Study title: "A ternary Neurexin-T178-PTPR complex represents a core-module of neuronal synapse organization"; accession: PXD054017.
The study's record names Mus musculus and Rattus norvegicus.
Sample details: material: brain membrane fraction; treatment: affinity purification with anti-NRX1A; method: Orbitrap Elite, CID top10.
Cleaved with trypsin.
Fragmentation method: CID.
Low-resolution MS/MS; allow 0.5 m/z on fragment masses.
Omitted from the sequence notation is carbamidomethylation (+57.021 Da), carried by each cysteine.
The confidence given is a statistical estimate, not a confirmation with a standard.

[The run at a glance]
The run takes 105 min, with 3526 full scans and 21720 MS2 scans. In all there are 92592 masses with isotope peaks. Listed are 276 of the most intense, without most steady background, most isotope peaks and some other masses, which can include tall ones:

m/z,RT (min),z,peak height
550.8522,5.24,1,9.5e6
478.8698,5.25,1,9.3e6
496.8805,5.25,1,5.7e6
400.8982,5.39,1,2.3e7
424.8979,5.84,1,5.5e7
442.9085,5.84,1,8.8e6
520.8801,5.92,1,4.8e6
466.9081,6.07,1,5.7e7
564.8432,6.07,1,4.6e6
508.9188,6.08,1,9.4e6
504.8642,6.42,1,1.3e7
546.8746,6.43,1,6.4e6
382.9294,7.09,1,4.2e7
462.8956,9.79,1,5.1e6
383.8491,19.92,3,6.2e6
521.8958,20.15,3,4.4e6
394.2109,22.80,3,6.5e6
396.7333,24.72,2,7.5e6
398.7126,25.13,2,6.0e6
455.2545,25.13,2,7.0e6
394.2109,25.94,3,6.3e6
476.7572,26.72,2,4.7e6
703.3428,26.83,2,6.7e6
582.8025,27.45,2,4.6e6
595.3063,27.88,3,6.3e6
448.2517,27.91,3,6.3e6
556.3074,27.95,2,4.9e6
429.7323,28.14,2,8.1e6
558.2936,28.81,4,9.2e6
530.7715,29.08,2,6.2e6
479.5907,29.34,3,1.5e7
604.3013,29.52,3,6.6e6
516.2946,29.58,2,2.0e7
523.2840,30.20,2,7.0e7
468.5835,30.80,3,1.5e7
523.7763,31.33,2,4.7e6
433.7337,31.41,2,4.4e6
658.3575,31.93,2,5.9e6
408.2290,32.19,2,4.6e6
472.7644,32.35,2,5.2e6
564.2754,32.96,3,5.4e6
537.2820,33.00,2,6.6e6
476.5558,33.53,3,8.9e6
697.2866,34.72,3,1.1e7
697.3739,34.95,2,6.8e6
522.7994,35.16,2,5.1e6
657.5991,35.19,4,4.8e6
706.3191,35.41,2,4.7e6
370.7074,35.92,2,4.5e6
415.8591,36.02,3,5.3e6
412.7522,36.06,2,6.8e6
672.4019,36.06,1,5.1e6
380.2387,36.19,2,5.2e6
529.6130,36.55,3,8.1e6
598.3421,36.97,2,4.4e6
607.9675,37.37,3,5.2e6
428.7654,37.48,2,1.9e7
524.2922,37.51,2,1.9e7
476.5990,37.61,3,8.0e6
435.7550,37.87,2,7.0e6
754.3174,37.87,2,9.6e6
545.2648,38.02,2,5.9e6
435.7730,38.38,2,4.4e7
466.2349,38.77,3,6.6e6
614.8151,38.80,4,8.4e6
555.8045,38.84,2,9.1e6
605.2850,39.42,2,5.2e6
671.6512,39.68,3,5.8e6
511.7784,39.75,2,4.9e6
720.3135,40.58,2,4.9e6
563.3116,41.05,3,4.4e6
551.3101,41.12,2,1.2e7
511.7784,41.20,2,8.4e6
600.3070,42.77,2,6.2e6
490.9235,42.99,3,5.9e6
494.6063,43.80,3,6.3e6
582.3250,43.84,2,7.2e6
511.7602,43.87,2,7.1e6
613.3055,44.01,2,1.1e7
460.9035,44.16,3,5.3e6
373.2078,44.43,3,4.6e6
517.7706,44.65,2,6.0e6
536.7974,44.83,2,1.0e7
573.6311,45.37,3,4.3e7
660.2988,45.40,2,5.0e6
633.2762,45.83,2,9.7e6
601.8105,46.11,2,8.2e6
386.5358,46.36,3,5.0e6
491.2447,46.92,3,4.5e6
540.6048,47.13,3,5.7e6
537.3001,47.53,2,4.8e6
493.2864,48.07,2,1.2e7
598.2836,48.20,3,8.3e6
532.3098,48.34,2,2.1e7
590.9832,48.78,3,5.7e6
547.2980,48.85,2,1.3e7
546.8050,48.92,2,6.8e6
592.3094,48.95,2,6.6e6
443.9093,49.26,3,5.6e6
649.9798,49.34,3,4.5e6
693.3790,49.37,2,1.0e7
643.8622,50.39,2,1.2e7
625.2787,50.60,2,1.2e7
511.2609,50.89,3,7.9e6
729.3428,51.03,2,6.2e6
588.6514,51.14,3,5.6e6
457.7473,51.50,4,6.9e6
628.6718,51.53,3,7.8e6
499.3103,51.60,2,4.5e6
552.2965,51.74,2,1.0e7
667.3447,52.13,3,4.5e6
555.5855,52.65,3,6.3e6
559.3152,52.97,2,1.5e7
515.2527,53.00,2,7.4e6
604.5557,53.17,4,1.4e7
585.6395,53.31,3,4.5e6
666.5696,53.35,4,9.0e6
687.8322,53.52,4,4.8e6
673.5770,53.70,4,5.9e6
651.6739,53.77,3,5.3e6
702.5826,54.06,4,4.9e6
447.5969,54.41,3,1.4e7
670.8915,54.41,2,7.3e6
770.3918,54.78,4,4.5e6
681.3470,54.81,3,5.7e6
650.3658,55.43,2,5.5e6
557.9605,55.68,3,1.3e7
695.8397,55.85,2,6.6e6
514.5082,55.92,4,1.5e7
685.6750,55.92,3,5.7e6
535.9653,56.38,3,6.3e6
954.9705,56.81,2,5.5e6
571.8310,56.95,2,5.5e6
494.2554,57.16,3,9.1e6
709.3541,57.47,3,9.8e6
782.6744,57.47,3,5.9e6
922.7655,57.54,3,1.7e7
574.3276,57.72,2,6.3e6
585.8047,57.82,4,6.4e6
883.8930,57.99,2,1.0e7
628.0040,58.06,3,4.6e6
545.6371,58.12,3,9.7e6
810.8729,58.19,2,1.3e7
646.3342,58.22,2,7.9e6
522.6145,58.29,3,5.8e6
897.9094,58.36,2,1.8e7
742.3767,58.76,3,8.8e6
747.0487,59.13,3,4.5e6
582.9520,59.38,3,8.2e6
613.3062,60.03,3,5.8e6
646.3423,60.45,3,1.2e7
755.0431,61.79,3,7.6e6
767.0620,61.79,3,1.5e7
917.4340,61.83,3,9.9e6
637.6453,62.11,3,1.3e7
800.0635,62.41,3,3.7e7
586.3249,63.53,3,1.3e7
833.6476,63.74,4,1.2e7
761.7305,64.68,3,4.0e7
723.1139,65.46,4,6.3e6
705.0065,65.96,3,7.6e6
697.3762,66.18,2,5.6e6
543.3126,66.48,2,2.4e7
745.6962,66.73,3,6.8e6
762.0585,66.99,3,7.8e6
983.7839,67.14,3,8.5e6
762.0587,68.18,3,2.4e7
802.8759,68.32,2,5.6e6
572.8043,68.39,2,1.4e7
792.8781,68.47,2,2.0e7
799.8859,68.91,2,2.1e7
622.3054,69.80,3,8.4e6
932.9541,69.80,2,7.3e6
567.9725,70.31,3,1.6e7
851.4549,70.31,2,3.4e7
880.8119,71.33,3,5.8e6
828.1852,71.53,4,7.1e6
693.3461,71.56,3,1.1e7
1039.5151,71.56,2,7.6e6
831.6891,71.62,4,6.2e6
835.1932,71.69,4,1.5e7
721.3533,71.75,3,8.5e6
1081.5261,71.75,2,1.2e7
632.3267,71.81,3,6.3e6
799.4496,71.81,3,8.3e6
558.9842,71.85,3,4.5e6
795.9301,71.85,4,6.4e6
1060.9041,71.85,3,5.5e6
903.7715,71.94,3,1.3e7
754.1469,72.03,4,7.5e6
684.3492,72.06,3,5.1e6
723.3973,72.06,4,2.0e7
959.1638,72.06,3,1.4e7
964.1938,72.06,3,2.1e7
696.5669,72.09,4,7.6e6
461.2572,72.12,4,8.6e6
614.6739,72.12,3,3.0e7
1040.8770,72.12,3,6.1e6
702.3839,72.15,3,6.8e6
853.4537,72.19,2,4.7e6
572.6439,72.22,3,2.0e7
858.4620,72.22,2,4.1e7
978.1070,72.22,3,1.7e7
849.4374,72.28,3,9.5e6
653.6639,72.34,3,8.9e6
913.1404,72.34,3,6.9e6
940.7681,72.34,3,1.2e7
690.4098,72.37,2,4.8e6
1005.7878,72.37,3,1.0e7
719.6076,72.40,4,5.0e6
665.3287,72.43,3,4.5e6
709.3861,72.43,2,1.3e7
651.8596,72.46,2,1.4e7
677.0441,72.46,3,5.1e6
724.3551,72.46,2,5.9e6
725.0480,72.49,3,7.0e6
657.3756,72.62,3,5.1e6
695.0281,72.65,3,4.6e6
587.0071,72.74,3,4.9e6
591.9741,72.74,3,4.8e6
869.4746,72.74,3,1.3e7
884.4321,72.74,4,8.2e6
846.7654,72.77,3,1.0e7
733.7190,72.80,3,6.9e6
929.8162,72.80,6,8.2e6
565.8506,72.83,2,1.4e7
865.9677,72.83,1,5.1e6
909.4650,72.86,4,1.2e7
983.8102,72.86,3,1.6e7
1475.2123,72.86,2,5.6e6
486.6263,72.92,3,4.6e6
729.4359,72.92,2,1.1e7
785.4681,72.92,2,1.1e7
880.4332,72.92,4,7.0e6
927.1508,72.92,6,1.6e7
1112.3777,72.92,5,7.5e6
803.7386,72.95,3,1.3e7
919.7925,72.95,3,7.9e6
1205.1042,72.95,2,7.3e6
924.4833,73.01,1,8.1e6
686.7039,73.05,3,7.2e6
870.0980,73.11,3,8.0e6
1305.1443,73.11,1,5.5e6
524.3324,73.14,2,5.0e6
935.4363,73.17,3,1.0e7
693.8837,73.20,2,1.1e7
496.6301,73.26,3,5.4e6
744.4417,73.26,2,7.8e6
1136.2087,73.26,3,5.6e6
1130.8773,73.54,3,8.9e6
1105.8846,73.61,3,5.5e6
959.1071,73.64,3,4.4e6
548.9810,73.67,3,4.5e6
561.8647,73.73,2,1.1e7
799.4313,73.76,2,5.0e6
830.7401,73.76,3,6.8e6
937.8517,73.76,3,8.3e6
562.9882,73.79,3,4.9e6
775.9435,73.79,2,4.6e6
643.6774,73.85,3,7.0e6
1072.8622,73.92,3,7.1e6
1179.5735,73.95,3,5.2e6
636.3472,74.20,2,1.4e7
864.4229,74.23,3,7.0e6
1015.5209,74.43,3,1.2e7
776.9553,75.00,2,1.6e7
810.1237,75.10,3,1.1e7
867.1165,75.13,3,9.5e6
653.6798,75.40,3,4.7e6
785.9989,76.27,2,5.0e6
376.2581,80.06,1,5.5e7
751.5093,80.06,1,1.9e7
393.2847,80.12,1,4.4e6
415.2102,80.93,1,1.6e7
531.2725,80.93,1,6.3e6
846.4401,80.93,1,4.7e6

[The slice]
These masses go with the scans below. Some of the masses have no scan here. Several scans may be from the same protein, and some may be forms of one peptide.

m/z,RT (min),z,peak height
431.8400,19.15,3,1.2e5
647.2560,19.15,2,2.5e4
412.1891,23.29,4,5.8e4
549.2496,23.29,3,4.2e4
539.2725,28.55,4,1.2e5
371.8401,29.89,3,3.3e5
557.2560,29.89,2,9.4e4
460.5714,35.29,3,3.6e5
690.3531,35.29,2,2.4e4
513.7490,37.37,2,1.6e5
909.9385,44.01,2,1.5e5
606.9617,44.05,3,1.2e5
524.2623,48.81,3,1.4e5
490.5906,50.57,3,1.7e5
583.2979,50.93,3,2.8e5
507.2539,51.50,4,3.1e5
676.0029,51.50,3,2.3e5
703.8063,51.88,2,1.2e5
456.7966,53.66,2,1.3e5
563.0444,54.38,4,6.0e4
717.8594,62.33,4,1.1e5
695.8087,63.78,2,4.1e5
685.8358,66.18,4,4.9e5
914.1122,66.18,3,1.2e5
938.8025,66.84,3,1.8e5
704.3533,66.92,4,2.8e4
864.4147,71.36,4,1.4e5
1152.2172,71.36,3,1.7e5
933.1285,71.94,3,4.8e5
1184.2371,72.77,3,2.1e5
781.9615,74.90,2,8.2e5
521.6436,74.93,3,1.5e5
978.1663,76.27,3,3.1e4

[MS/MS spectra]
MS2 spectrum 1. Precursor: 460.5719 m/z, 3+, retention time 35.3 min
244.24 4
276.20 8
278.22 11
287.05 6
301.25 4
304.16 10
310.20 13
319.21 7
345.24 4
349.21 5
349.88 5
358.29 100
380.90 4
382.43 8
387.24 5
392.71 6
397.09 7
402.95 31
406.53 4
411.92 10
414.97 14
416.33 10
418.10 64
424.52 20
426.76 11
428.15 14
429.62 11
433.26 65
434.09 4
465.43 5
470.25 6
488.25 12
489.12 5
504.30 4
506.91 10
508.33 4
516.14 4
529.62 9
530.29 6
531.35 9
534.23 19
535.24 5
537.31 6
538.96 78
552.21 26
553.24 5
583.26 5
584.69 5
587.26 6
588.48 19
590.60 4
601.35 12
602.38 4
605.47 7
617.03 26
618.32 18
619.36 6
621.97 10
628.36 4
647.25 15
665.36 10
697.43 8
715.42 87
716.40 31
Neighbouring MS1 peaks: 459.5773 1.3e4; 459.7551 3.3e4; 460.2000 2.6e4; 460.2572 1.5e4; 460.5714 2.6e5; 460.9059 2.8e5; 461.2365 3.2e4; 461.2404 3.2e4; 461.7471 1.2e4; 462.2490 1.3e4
Putative peptide: M(+15.99)GVM(+15.99)TLPSDLRK (99%)
Assignments:
304.16,b(3)
358.29,y(6)++
414.97,y(7)++
416.33,y(3)
531.35,y(4)
534.23,b(5)-H2O
535.24,b(5)-H2O iso1
538.96,y(9)++
552.21,b(5)
553.24,b(5) iso1
588.48,y(10)++
601.35,y(5)-NH3
602.38,y(5)-NH3 iso1
617.03,y(11)++
618.32,y(5)
619.36,y(5) iso1
647.25,b(6)-H2O
665.36,b(6)
715.42,y(6)
716.40,y(6) iso1

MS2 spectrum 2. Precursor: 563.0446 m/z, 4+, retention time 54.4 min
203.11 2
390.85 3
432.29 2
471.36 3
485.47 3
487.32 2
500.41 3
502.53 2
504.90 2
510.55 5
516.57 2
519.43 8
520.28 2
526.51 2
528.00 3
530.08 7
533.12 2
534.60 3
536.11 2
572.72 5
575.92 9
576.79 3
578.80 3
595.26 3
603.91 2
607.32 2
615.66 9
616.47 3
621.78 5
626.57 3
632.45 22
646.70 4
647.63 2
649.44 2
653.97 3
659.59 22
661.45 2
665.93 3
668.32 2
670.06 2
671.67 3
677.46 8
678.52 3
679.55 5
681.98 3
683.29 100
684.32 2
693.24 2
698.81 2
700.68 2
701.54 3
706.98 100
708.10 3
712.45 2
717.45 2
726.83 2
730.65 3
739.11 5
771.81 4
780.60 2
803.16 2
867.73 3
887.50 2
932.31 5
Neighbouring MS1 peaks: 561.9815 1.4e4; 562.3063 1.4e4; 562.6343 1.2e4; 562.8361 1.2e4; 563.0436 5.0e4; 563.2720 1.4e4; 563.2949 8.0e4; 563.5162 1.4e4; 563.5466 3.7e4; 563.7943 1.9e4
Putative peptide: MAALEEKNVLIQESENFRK (99%)
Assignments:
203.11,b(2)
575.92,y(9)++
615.66,y(15)-H2O+++
632.45,y(10)++
659.59,y(16)+++
677.46,y(17)-H2O+++ or y(17)-NH3+++
683.29,y(17)+++
693.24,y(5)
706.98,y(18)+++
887.50,b(8)

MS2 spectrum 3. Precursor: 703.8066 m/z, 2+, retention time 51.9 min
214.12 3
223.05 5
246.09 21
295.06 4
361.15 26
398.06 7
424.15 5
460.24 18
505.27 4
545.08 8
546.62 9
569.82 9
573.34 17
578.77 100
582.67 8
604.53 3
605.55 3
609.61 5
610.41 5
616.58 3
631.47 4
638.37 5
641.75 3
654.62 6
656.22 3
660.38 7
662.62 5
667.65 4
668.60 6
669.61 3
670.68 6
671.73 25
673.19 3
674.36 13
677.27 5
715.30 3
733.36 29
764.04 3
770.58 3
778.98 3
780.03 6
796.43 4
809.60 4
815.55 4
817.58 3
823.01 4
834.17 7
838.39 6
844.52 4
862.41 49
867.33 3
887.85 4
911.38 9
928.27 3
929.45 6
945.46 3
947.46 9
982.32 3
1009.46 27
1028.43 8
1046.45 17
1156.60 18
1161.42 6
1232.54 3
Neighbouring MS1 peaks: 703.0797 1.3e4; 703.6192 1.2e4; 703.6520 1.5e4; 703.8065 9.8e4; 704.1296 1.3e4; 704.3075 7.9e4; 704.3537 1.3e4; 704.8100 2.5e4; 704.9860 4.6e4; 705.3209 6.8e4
Putative peptide: SYFM(+15.99)ECLVDAR (99%)
Assignments:
223.05,a(2)
246.09,y(2)
361.15,y(3)
398.06,b(3)
460.24,y(4)
505.27,y(8)++
545.08,b(4)
569.82,y(9)-H2O++
573.34,y(5)
578.77,y(9)++
656.22,b(5)-H2O
660.38,y(10)++
674.36,b(5)
715.30,y(6)-H2O
733.36,y(6)
834.17,b(6)
862.41,y(7)
947.46,b(7)
1009.46,y(8)
1028.43,b(8)-H2O
1046.45,b(8)
1156.60,y(9)
1161.42,b(9)
1232.54,b(10)

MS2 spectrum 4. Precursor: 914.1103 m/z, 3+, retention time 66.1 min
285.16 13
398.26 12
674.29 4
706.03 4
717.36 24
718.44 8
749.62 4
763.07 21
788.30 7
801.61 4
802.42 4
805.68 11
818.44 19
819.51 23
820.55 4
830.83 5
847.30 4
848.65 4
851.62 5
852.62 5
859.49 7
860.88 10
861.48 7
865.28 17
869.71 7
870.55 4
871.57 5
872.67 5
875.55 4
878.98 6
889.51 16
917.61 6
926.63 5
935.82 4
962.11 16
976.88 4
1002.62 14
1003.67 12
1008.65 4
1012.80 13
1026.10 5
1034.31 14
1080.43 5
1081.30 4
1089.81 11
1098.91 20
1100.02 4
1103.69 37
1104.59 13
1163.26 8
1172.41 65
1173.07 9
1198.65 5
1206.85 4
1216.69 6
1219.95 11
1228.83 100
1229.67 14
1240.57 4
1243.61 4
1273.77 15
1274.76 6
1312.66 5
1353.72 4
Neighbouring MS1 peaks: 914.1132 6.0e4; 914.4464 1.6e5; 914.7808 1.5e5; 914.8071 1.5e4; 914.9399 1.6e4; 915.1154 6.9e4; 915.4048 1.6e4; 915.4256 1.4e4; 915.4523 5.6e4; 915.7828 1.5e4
Putative peptide: FHLFENEYYSHGITLATPLSGSEK (99%)
Assignments:
285.16,b(2)
398.26,b(3)
674.29,b(5)
706.03,y(14)++
717.36,y(7)
718.44,y(7) iso1
749.62,y(15)++
763.07,b(12)++
788.30,b(6)
818.44,y(8)
819.51,b(13)++ or y(22)+++
860.88,b(14)-H2O++
865.28,y(23)+++
871.57,y(9)-H2O
889.51,y(9)
926.63,b(15)++
962.11,b(16)++
1002.62,y(10)
1012.80,b(17)++
1034.31,y(19)++
1080.43,b(8)
1081.30,b(8) iso1
1089.81,y(20)-H2O++
1098.91,y(20)++
1103.69,y(11)
1104.59,y(11) iso1
1172.41,y(21)++
1216.69,y(12)
1228.83,y(22)++
1243.61,b(9)
1273.77,y(13)
1274.76,y(13) iso1
1312.66,b(10)-H2O

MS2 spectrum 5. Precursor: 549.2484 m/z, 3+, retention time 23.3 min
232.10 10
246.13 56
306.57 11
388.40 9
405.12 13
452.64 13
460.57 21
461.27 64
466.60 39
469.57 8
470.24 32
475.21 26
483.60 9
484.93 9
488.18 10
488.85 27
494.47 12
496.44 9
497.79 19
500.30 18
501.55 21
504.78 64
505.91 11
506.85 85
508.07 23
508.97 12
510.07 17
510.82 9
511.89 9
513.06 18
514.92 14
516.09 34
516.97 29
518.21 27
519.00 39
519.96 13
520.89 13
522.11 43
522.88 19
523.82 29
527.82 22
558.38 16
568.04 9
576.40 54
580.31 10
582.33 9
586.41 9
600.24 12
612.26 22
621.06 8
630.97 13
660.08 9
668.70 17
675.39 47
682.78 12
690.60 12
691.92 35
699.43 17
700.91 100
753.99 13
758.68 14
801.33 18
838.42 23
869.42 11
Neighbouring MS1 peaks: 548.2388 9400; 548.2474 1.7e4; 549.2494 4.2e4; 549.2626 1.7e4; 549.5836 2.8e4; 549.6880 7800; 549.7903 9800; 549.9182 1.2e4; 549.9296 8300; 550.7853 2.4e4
Putative peptide: M(+15.99)THTLPSSYHNDAR (99%)
Assignments:
246.13,y(2)
475.21,y(4) or y(8)++
523.82,y(9)++
580.31,y(10)++
586.41,b(10)++
600.24,b(5)
612.26,y(5)
630.97,y(11)++
691.92,b(12)-H2O++
699.43,y(12)++
700.91,b(12)++

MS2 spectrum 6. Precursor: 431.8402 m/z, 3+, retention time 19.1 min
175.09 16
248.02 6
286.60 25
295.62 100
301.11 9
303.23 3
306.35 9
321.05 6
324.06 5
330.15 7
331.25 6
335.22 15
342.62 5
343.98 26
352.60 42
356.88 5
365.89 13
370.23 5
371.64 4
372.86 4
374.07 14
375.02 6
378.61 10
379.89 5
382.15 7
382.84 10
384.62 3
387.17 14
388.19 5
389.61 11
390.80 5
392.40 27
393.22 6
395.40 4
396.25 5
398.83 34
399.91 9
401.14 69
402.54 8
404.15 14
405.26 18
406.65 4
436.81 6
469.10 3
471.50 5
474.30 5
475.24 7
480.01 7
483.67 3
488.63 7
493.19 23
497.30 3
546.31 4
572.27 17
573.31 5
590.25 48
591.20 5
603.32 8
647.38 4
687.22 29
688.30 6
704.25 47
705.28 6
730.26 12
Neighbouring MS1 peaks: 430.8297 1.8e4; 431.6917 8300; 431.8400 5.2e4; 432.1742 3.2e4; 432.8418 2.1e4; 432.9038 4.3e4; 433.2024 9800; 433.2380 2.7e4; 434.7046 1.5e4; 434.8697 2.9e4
Putative peptide: YHCENPASCR (99%)
Assignments:
175.09,y(1)
286.60,y(5)-H2O++ or b(4)-H2O++
295.62,y(5)++ or b(4)++
301.11,b(2)
335.22,y(2)
352.60,y(6)++ or b(5)++
401.14,b(6)++
404.15,y(3)-H2O
493.19,y(4)
497.30,y(8)++
572.27,y(5)-H2O or b(4)-H2O
590.25,y(5)
591.20,y(5) iso1
687.22,y(6)-NH3 or b(5)-NH3
704.25,y(6) or b(5)

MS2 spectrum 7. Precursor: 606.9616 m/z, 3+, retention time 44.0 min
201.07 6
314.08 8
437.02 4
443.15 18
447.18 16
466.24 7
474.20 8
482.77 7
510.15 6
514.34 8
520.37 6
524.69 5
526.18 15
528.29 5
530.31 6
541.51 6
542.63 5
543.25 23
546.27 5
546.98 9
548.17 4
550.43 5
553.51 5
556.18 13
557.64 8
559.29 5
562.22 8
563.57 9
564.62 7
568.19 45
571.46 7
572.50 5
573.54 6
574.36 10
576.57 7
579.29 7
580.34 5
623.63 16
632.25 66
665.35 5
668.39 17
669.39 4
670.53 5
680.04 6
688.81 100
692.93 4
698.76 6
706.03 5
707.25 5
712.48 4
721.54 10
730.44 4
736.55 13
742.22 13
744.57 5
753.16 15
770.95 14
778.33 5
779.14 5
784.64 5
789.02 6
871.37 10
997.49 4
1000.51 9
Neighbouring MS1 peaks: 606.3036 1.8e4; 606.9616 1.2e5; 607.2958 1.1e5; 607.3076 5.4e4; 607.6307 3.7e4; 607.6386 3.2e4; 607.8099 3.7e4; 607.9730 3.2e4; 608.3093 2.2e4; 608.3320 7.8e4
Putative peptide: IEAEIQGAVEACLCQK (90%)
Assignments:
314.08,b(3)
443.15,b(4)
447.18,b(9)-H2O++
556.18,b(5) or b(11)++
568.19,y(10)++
632.25,y(11)++
688.81,y(12)++
692.93,b(13)++
753.16,y(13)++
779.14,y(6)
789.02,y(14)++

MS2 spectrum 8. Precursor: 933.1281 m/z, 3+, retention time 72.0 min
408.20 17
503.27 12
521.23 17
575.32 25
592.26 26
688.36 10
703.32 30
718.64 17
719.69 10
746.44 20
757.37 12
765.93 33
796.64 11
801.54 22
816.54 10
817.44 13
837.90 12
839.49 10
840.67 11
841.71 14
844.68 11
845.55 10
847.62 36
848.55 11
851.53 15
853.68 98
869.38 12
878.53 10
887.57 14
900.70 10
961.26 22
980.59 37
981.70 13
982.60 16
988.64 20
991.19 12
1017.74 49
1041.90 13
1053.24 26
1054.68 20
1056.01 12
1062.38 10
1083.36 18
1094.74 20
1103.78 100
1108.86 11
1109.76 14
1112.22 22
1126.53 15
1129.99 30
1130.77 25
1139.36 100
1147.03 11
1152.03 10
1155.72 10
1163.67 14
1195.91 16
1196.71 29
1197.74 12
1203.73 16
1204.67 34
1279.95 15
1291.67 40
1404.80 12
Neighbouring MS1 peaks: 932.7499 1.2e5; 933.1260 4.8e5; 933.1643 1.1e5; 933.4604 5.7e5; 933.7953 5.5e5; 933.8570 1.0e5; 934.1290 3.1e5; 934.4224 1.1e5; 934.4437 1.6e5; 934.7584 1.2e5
Putative peptide: (-17.03)-QQPALATALCSHTPAASEYELSLDLK (99%)
Assignments:
408.20,b(4)
503.27,b(5)-H2O
521.23,b(5)
575.32,y(5)
592.26,b(6)
688.36,y(6)
718.64,y(13)++
746.44,b(8)-H2O
765.93,b(15)++
801.54,b(16)++
817.44,y(7)
837.90,y(15)++
853.68,y(24)+++
961.26,y(17)++
980.59,y(8)
981.70,y(8) iso1
991.19,b(19)++
1017.74,y(18)++
1053.24,y(19)++
1103.78,y(20)++
1109.76,y(9)
1112.22,b(21)++
1139.36,y(21)++
1155.72,b(22)++
1195.91,y(22)++
1196.71,y(10)
1197.74,y(10) iso1
1279.95,y(24)++

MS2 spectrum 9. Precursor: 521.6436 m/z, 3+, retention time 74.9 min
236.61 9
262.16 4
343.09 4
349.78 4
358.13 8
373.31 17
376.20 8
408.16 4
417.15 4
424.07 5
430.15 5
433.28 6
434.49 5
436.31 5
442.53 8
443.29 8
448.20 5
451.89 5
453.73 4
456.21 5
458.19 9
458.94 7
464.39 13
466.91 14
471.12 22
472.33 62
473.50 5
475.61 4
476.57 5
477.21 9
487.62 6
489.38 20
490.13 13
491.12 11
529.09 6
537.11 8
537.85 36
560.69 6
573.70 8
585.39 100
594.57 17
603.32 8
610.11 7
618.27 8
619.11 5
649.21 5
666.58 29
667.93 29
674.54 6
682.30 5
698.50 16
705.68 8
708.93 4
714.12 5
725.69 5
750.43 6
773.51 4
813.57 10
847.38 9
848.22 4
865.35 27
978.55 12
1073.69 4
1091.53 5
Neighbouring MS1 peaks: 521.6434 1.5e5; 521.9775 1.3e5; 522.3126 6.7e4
Putative peptide: EVFLFNDLLVILK (99%)
Assignments:
349.78,y(6)++
373.31,y(3)
376.20,b(3)
433.28,b(7)++
464.39,y(8)++
472.33,y(4)
473.50,y(4) iso1
489.38,b(4)
537.85,y(9)++
585.39,y(5)
594.57,y(10)++
618.27,b(5)-H2O
667.93,y(11)++
698.50,y(6)
750.43,b(6)
813.57,y(7)
847.38,b(7)-H2O
848.22,b(7)-H2O iso1
865.35,b(7)
978.55,b(8)
1091.53,b(9)

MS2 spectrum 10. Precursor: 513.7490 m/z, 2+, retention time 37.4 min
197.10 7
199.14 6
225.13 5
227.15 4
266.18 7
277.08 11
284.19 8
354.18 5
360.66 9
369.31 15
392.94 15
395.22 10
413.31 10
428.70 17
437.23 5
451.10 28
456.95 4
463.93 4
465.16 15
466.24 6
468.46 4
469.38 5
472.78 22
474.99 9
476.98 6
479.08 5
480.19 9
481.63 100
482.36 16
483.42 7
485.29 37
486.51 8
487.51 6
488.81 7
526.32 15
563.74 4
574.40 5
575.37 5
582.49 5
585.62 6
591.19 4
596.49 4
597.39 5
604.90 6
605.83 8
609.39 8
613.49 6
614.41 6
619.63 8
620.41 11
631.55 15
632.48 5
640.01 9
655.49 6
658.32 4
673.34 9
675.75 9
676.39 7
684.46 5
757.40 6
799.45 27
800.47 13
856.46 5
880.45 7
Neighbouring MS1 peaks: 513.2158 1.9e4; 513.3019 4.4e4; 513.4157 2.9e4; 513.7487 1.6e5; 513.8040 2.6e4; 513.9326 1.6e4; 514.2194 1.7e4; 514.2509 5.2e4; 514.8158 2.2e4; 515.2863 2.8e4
Putative peptide: (-17.03)-QIEM(+15.99)LEHK (90%)
Assignments:
197.10,a(2)
225.13,b(2)
266.18,y(2)-H2O
284.19,y(2)
354.18,b(3)
395.22,y(3)-H2O
413.31,y(3)
526.32,y(4)
597.39,b(5)-NH3
673.34,y(5)
880.45,b(7)

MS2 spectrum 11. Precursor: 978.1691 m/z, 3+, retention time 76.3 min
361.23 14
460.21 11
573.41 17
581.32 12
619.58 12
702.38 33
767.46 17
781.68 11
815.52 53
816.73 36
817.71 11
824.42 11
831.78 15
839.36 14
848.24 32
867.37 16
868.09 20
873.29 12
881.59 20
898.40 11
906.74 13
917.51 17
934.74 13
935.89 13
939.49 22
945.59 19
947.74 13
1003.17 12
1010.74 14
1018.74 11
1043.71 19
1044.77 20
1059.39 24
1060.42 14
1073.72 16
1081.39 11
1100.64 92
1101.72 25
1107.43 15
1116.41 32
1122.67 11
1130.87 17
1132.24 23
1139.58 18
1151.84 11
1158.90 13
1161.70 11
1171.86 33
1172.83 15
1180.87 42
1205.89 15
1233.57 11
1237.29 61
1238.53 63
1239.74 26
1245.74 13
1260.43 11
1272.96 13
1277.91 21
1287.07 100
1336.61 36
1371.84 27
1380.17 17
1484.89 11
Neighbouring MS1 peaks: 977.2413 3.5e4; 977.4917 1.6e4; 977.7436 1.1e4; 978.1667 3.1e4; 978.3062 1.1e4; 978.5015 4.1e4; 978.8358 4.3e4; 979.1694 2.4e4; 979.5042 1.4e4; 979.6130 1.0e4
Putative peptide: TRDFDCCLAVPLLAEAGDILELVVSR (99%)
Assignments:
361.23,y(3)
460.21,y(4)
573.41,y(5)
702.38,y(6)
781.68,b(13)++
815.52,y(7)
848.24,y(16)++
881.59,b(15)++
945.59,b(17)++
1003.17,b(18)++
1043.71,y(9)
1100.64,y(10)
1101.72,y(10) iso1
1116.41,b(20)++
1139.58,b(9)
1171.86,y(11)
1172.83,y(11) iso1
1180.87,b(21)++
1237.29,b(22)++
1238.53,b(10)
1277.91,b(23)-H2O++
1287.07,b(23)++
1336.61,b(24)++
1371.84,y(13)
1380.17,b(25)++
1484.89,y(14)

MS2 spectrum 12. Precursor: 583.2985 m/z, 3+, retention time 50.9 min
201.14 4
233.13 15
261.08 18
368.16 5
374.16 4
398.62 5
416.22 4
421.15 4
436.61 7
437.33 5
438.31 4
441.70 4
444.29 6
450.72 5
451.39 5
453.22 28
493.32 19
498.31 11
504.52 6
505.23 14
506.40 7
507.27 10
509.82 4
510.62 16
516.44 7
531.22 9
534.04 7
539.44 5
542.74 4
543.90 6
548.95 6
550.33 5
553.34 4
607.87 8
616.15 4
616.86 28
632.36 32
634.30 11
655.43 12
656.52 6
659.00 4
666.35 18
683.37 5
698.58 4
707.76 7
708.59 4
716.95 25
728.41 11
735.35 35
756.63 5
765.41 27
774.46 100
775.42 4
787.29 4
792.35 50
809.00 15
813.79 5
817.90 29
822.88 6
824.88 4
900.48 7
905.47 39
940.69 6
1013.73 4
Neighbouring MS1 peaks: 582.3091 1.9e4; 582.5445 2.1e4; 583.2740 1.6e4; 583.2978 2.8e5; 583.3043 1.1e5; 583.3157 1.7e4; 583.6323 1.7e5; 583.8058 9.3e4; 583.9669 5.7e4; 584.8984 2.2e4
Putative peptide: LSDTVDRLLTESNER (99%)
Assignments:
201.14,b(2)
450.72,b(8)++
498.31,b(5)-H2O or b(9)-H2O++
505.23,y(4)
507.27,b(9)++
616.86,y(10)++
634.30,y(5)
716.95,y(12)++
735.35,y(6)
765.41,y(13)-H2O++
774.46,y(13)++
809.00,y(14)-H2O++
817.90,y(14)++
900.48,b(8)
1013.73,b(9)

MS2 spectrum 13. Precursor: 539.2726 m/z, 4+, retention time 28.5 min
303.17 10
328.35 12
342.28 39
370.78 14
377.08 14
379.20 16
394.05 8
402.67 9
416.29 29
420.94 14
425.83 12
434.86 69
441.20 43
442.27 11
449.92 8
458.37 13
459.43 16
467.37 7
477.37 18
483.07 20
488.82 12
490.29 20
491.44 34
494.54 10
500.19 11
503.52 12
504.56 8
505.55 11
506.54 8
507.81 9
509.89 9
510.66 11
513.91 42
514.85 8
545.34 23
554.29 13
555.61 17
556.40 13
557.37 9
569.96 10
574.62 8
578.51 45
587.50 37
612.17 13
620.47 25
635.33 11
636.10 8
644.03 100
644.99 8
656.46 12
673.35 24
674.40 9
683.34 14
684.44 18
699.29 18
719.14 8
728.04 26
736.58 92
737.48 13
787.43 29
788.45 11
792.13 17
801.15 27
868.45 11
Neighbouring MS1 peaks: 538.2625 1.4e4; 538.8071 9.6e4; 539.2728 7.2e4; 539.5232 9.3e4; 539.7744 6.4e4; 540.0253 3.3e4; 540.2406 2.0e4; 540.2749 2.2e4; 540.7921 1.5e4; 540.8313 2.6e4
Putative peptide: M(+15.99)RHLEGQLEEKNQELQR (99%)
Assignments:
303.17,y(2)
342.28,b(5)++
416.29,y(3)
434.86,b(7)++
441.20,b(3)
442.27,b(3) iso1
491.44,b(8)++
545.34,y(4)
554.29,b(4)
587.50,y(9)++
620.47,b(10)++
644.03,y(10)++
673.35,y(5)
674.40,y(5) iso1
683.34,b(5)
684.44,b(11)++
736.58,y(12)++
787.43,y(6)
788.45,y(6) iso1
801.15,y(13)++
868.45,b(7)

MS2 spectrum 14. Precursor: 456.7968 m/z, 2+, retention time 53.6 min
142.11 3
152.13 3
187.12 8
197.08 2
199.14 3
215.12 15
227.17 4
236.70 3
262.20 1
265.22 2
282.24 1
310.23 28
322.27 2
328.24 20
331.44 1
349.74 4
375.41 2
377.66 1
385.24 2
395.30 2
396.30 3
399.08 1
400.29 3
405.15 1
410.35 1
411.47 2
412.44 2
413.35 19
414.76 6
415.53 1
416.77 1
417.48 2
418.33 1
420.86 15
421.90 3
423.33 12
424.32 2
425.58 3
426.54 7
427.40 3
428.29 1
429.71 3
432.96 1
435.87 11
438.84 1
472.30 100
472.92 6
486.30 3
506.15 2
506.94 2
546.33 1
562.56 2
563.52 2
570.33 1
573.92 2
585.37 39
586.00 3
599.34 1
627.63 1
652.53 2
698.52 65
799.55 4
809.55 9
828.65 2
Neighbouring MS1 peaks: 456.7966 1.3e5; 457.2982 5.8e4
Putative peptide: LTILPISR (99%)
Assignments:
187.12,a(2)
215.12,b(2)
236.70,y(4)++
310.23,b(3)-H2O
328.24,b(3)
349.74,y(6)++
400.29,y(7)++
413.35,a(4)
423.33,b(4)-H2O
424.32,b(4)-H2O iso1
472.30,y(4)
585.37,y(5)
698.52,y(6)
799.55,y(7)

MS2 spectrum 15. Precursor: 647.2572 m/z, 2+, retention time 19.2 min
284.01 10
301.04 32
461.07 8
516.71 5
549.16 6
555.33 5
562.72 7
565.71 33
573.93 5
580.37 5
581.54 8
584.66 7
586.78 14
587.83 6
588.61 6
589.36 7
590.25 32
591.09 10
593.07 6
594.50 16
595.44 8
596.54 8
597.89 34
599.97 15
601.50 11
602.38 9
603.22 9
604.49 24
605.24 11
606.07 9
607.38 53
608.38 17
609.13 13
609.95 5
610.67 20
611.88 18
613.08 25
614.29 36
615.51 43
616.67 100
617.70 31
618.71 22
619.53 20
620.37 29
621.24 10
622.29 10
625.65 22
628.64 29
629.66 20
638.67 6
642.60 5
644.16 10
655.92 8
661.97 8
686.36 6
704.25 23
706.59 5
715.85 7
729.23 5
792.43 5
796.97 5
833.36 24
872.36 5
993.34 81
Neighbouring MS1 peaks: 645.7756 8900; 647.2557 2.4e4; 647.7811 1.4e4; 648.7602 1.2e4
Putative peptide: YHCENPASCR (99%)
Assignments:
301.04,b(2)
461.07,b(3)
565.71,y(9)++
590.25,y(5)
591.09,y(5) iso1
704.25,y(6) or b(5)
833.36,y(7)
872.36,b(7)
993.34,y(8)

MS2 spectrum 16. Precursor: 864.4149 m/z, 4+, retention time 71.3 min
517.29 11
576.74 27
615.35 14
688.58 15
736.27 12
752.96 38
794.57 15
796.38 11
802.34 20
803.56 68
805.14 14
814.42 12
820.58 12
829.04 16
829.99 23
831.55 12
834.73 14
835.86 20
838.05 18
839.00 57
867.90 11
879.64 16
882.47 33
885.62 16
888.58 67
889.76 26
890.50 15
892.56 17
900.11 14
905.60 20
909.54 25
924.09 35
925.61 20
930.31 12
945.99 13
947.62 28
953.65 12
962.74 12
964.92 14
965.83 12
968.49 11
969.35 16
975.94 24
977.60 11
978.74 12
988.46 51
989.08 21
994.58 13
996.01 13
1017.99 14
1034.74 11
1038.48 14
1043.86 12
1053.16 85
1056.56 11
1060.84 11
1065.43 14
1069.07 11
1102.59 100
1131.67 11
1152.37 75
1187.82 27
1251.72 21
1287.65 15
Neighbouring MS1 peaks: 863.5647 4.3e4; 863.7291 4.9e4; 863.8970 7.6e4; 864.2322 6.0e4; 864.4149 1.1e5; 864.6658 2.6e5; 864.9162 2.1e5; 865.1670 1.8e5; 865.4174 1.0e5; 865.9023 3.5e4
Putative peptide: AQSAQEPAVAQAVVEEAVATEAEEEEEGAKQAGK (90%)
Assignments:
615.35,b(6)
752.96,y(14)++
803.56,y(15)++
839.00,y(16)++
882.47,b(9)
888.58,y(17)++
924.09,y(18)++
925.61,b(19)++
953.65,b(10)
975.94,b(20)++
988.46,y(19)++
1053.16,y(20)++
1102.59,y(21)++
1152.37,y(22)++
1187.82,y(23)++
1251.72,b(13) or y(24)++

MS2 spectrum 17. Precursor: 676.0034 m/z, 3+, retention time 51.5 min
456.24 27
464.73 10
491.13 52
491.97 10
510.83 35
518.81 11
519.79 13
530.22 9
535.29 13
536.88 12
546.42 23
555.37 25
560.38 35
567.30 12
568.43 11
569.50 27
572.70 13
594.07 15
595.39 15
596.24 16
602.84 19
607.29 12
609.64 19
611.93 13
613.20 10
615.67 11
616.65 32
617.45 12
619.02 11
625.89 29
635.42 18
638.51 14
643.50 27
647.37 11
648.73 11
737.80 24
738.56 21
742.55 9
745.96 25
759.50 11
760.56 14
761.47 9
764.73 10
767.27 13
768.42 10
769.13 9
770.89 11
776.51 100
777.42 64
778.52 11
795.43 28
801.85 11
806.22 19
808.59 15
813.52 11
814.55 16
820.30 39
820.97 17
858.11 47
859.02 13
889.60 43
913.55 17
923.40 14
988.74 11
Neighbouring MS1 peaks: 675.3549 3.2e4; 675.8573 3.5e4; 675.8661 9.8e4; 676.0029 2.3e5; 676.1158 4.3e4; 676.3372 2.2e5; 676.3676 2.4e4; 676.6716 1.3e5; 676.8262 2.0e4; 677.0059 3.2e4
Putative peptide: EASQHEIKDVLVWSNDR (99%)
Assignments:
491.13,y(4)
491.97,y(4) iso1
510.83,b(9)-H2O++
519.79,b(9)++
560.38,b(10)-H2O++
569.50,b(10)++
616.65,y(10)++
625.89,b(11)++
737.80,y(12)++
776.51,y(6)
777.42,y(6) iso1
795.43,b(7)
806.22,y(13)++
889.60,y(7)
913.55,y(15)++
923.40,b(8)
988.74,y(8)

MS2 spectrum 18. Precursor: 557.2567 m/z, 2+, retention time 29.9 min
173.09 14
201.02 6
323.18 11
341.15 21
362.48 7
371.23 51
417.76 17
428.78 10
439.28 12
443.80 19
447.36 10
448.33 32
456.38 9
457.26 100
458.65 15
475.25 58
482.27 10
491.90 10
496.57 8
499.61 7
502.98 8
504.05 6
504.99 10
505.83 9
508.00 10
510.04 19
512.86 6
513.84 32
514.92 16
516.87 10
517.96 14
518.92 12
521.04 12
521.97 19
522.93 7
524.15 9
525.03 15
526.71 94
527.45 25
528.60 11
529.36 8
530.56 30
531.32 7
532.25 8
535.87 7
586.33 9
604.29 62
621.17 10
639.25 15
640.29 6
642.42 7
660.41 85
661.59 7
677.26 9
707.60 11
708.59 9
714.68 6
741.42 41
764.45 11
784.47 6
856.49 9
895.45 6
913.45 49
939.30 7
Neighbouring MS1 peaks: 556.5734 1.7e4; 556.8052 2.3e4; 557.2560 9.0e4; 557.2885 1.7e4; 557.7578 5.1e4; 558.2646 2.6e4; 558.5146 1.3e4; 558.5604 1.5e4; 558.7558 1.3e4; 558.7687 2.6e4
Putative peptide: SLGDHEWNR (99%)
Assignments:
173.09,a(2)
201.02,b(2)
371.23,y(5)++
428.78,y(6)++
457.26,y(3)-H2O or y(7)++
475.25,y(3)
482.27,a(5)
513.84,y(8)++
586.33,y(4)-H2O
604.29,y(4)
639.25,b(6)
640.29,b(6) iso1
741.42,y(5)
856.49,y(6)
895.45,y(7)-H2O
913.45,y(7)
939.30,b(8)

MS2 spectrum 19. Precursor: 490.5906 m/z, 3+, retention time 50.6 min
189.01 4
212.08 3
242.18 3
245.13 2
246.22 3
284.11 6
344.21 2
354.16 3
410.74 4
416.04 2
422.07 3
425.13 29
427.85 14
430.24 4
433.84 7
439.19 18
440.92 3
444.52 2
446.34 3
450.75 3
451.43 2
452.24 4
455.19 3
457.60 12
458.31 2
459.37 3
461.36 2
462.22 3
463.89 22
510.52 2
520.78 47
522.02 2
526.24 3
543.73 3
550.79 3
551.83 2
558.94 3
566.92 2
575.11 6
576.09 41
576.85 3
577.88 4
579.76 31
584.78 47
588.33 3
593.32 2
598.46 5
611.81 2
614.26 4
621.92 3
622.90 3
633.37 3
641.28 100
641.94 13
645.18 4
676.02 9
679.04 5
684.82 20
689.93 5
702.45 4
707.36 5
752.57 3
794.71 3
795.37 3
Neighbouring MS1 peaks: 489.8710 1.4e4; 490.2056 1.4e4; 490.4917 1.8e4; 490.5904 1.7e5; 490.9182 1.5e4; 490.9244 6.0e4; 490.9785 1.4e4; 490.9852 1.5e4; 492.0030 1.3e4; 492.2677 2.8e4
Putative peptide: TSLQYGIMCLKR (99%)
Assignments:
189.01,b(2)
427.85,y(10)+++
430.24,b(4)
439.19,y(7)++
520.78,y(8)++
576.09,y(4)
584.78,y(9)++ or b(10)++
593.32,b(5)
641.28,y(10)++
676.02,y(11)-H2O++
684.82,y(11)++
707.36,y(5)

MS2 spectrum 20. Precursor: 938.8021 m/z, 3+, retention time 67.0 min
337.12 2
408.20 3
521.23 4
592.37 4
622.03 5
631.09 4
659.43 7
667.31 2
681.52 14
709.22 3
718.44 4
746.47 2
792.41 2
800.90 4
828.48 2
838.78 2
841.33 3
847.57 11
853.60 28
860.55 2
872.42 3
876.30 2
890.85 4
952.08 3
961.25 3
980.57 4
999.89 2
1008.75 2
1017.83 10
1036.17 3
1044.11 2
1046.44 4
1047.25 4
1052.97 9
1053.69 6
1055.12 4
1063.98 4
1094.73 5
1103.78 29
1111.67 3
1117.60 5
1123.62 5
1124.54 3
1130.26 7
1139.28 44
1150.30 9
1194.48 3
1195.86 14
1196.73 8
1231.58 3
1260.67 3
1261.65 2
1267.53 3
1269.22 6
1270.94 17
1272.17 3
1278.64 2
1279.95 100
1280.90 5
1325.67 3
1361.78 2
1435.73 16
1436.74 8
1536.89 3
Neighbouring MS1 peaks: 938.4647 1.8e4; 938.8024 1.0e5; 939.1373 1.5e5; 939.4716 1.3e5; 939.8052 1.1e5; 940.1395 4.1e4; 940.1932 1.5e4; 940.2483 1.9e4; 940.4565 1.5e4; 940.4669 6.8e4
Compared with scan 8, this peptide measures about 17.02 Da heavier. Recurring here: scan 8's y(13)++, y(17)++, y(18)++, y(19)++, y(20)++, y(21)++, y(22)++ and y(24)++.
Putative peptide: QQPALATALCSHTPAASEYELSLDLK (99%)
Assignments:
408.20,b(4)-NH3
592.37,b(6)-NH3
681.52,b(13)-H2O++
718.44,y(13)++
847.57,y(24)-H2O+++
853.60,b(17)++ or y(24)+++
961.25,y(17)++
980.57,y(8)
1017.83,y(18)++
1052.97,y(19)++
1063.98,b(20)++
1103.78,y(20)++
1123.62,b(11)-H2O
1139.28,y(21)++
1195.86,y(22)++
1260.67,b(12)-H2O
1267.53,y(11)
1270.94,y(24)-H2O++
1278.64,b(12)
1279.95,y(24)++
1435.73,y(13)
1436.74,y(13) iso1
1536.89,y(14)

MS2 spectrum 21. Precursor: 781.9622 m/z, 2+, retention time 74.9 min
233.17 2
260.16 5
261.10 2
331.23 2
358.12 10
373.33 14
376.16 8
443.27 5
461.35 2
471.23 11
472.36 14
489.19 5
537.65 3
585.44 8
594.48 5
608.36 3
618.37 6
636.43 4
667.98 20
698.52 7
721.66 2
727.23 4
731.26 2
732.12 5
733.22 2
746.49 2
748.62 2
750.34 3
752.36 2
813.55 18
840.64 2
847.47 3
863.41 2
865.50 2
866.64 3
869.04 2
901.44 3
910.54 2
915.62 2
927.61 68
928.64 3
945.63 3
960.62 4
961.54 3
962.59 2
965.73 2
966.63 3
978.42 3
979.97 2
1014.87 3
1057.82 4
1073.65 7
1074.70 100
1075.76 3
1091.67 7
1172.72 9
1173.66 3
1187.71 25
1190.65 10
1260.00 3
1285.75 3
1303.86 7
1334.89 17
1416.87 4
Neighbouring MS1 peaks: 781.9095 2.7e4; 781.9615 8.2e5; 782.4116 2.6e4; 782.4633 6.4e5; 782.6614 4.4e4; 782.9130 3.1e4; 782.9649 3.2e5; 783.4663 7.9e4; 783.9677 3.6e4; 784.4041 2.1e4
The same neutral mass as scan 9, at another charge and at about the same time. The peaks in common include that scan's b(9), y(3), y(4), y(5), y(6), y(7), y(10)++ and y(11)++.
Putative peptide: EVFLFNDLLVILK (99%)
Assignments:
260.16,y(2)
358.12,b(3)-H2O
373.33,y(3)
376.16,b(3)
461.35,a(4)
471.23,b(4)-H2O
472.36,y(4)
489.19,b(4)
585.44,y(5)
594.48,y(10)++
608.36,a(5)
618.37,b(5)-H2O
636.43,b(5)
667.98,y(11)++
698.52,y(6)
750.34,b(6)
813.55,y(7)
847.47,b(7)-H2O
865.50,b(7)
910.54,y(8)-NH3
927.61,y(8)
928.64,y(8) iso1
960.62,b(8)-H2O
978.42,b(8)
1073.65,b(9)-H2O
1074.70,y(9)
1075.76,y(9) iso1
1091.67,b(9)
1172.72,b(10)-H2O
1187.71,y(10)
1190.65,b(10)
1285.75,b(11)-H2O
1303.86,b(11)
1334.89,y(11)

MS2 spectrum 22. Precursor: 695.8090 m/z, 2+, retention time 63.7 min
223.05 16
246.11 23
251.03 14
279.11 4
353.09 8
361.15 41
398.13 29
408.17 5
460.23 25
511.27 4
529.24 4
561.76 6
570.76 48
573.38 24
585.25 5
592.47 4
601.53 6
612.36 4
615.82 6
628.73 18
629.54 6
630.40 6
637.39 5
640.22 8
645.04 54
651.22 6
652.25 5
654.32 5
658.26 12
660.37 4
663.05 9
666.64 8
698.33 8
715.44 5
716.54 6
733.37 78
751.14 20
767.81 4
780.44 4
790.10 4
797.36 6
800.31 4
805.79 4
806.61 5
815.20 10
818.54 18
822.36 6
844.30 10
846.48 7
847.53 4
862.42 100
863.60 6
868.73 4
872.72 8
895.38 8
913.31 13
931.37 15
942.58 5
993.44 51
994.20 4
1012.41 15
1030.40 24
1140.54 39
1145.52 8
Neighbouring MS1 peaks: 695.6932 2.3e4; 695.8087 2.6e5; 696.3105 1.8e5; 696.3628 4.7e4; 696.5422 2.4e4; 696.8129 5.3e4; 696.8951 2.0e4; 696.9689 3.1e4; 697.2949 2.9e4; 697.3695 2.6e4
Relative to scan 3, this peptide measures about 16.00 Da lighter. Recurring here: that scan's b(3), y(2), y(3), y(4), y(5), y(6) and y(7). Moved by the same mass: scan 3's b(4) to 529.24, b(5) to 658.26, b(7) to 931.37, b(8) to 1030.40, b(9) to 1145.52.
Putative peptide: SYFMECLVDAR (99%)
Assignments:
223.05,a(2)
246.11,y(2)
251.03,b(2)
361.15,y(3)
398.13,b(3)
460.23,y(4)
511.27,b(4)-H2O
529.24,b(4)
570.76,y(9)++
573.38,y(5)
640.22,b(5)-H2O
658.26,b(5)
715.44,y(6)-H2O
733.37,y(6)
800.31,b(6)-H2O
844.30,y(7)-H2O
862.42,y(7)
863.60,y(7) iso1
913.31,b(7)-H2O
931.37,b(7)
993.44,y(8)
1012.41,b(8)-H2O
1030.40,b(8)
1140.54,y(9)
1145.52,b(9)

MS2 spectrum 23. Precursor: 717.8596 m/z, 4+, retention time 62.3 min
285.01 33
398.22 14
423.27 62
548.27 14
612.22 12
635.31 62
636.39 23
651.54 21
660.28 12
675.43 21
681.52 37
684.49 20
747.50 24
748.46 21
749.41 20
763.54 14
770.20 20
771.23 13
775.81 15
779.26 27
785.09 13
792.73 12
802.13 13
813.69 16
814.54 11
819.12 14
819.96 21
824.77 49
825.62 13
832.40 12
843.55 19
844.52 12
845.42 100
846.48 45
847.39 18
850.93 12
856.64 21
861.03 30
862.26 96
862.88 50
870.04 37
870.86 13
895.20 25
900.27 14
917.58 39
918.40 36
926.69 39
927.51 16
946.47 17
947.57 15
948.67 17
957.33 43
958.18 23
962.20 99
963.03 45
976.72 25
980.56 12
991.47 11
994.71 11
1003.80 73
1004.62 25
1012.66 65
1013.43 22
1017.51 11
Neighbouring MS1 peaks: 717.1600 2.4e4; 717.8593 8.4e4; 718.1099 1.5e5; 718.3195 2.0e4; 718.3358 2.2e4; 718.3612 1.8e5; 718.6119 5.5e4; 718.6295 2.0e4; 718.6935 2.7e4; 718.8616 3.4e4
Against scan 4, the neutral mass is about 128.10 Da heavier. The peaks in common include scan 4's b(2), b(3), b(15)++, b(16)++ and b(17)++. Shifted by that mass, divided by the ion's charge: that scan's y(7) to 845.42 (y(8) here), y(8) to 946.47 (y(9) here), y(9) to 1017.51 (y(10) here), y(15)++ to 813.69 (y(16)++ here).
Putative peptide: FHLFENEYYSHGITLATPLSGSEKK (99%)
Assignments:
285.01,b(2)
398.22,b(3)
423.27,y(8)++
548.27,y(5)
635.31,y(6)
636.39,y(6) iso1
651.54,y(18)+++
770.20,y(15)++ or b(6)-H2O
813.69,y(16)++
824.77,y(22)+++
845.42,y(8)
846.48,y(8) iso1
861.03,b(14)-H2O++
862.26,y(23)+++
870.04,b(14)++
895.20,y(17)++
900.27,b(7)-NH3
917.58,b(7) or b(15)-H2O++
926.69,b(15)++
946.47,y(9)
962.20,b(16)++
976.72,y(18)++
1012.66,b(17)++
1017.51,y(10)

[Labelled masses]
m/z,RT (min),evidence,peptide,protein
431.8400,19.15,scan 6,YHCENPASCR,Iqsec3
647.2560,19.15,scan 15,YHCENPASCR,Iqsec3
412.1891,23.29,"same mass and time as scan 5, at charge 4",M(+15.99)THTLPSSYHNDAR,Ppfia2
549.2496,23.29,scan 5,M(+15.99)THTLPSSYHNDAR,Ppfia2
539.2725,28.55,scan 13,M(+15.99)RHLEGQLEEKNQELQR,Ppfia2
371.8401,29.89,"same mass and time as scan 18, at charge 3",SLGDHEWNR,Ppfia2
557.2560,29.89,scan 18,SLGDHEWNR,Ppfia2
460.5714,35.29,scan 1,M(+15.99)GVM(+15.99)TLPSDLRK,Ppfia2 (or a close relative)
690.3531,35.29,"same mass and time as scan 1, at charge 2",M(+15.99)GVM(+15.99)TLPSDLRK,Ppfia2 (or a close relative)
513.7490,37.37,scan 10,(-17.03)-QIEM(+15.99)LEHK,Iqsec3
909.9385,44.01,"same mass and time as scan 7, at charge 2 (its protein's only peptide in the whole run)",IEAEIQGAVEACLCQK,Niban3 (rests on one peptide)
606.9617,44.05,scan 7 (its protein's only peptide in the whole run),IEAEIQGAVEACLCQK,Niban3 (rests on one peptide)
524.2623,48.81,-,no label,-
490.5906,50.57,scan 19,TSLQYGIMCLKR,Ppfia2 (or a close relative)
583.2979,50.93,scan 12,LSDTVDRLLTESNER,Ppfia2
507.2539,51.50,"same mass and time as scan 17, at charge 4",EASQHEIKDVLVWSNDR,Ppfia2
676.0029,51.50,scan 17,EASQHEIKDVLVWSNDR,Ppfia2
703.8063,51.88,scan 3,SYFM(+15.99)ECLVDAR,Ppfia2 (or a close relative)
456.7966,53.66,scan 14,LTILPISR,a variant or close relative of Iqsec3
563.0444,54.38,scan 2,MAALEEKNVLIQESENFRK,Ppfia2
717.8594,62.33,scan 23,FHLFENEYYSHGITLATPLSGSEKK,Iqsec3
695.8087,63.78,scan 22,SYFMECLVDAR,Ppfia2 (or a close relative)
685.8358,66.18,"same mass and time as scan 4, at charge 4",FHLFENEYYSHGITLATPLSGSEK,Iqsec3
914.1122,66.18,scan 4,FHLFENEYYSHGITLATPLSGSEK,Iqsec3
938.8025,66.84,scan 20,QQPALATALCSHTPAASEYELSLDLK,Iqsec3
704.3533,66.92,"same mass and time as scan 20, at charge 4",QQPALATALCSHTPAASEYELSLDLK,Iqsec3
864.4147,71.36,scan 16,AQSAQEPAVAQAVVEEAVATEAEEEEEGAKQAGK,Iqsec3
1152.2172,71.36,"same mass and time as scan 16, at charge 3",AQSAQEPAVAQAVVEEAVATEAEEEEEGAKQAGK,Iqsec3
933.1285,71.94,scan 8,(-17.03)-QQPALATALCSHTPAASEYELSLDLK,Iqsec3
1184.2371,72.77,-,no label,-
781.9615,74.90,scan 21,EVFLFNDLLVILK,Iqsec3
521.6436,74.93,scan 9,EVFLFNDLLVILK,Iqsec3
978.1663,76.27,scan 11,TRDFDCCLAVPLLAEAGDILELVVSR,Grip2

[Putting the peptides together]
- Scans 1, 2, 3, 5, 12, 13, 17, 18, 19 and 22: 9 peptides of Liprin-alpha-2 (Ppfia2, Q8BSS9). These scans cover residues 434-450, 465-479, 488-506, 594-602, 739-750, 784-797, 1039-1049, 1072-1083 and 1096-1112 of its 1257 residues. 3 of the peptides could also come from a close relative.
- Scans 4, 6, 8, 9, 10, 14, 15, 16, 20, 21 and 23: 8 peptides of IQ motif and SEC7 domain-containing protein 3 (Iqsec3, Q3TES0) or of its close relatives.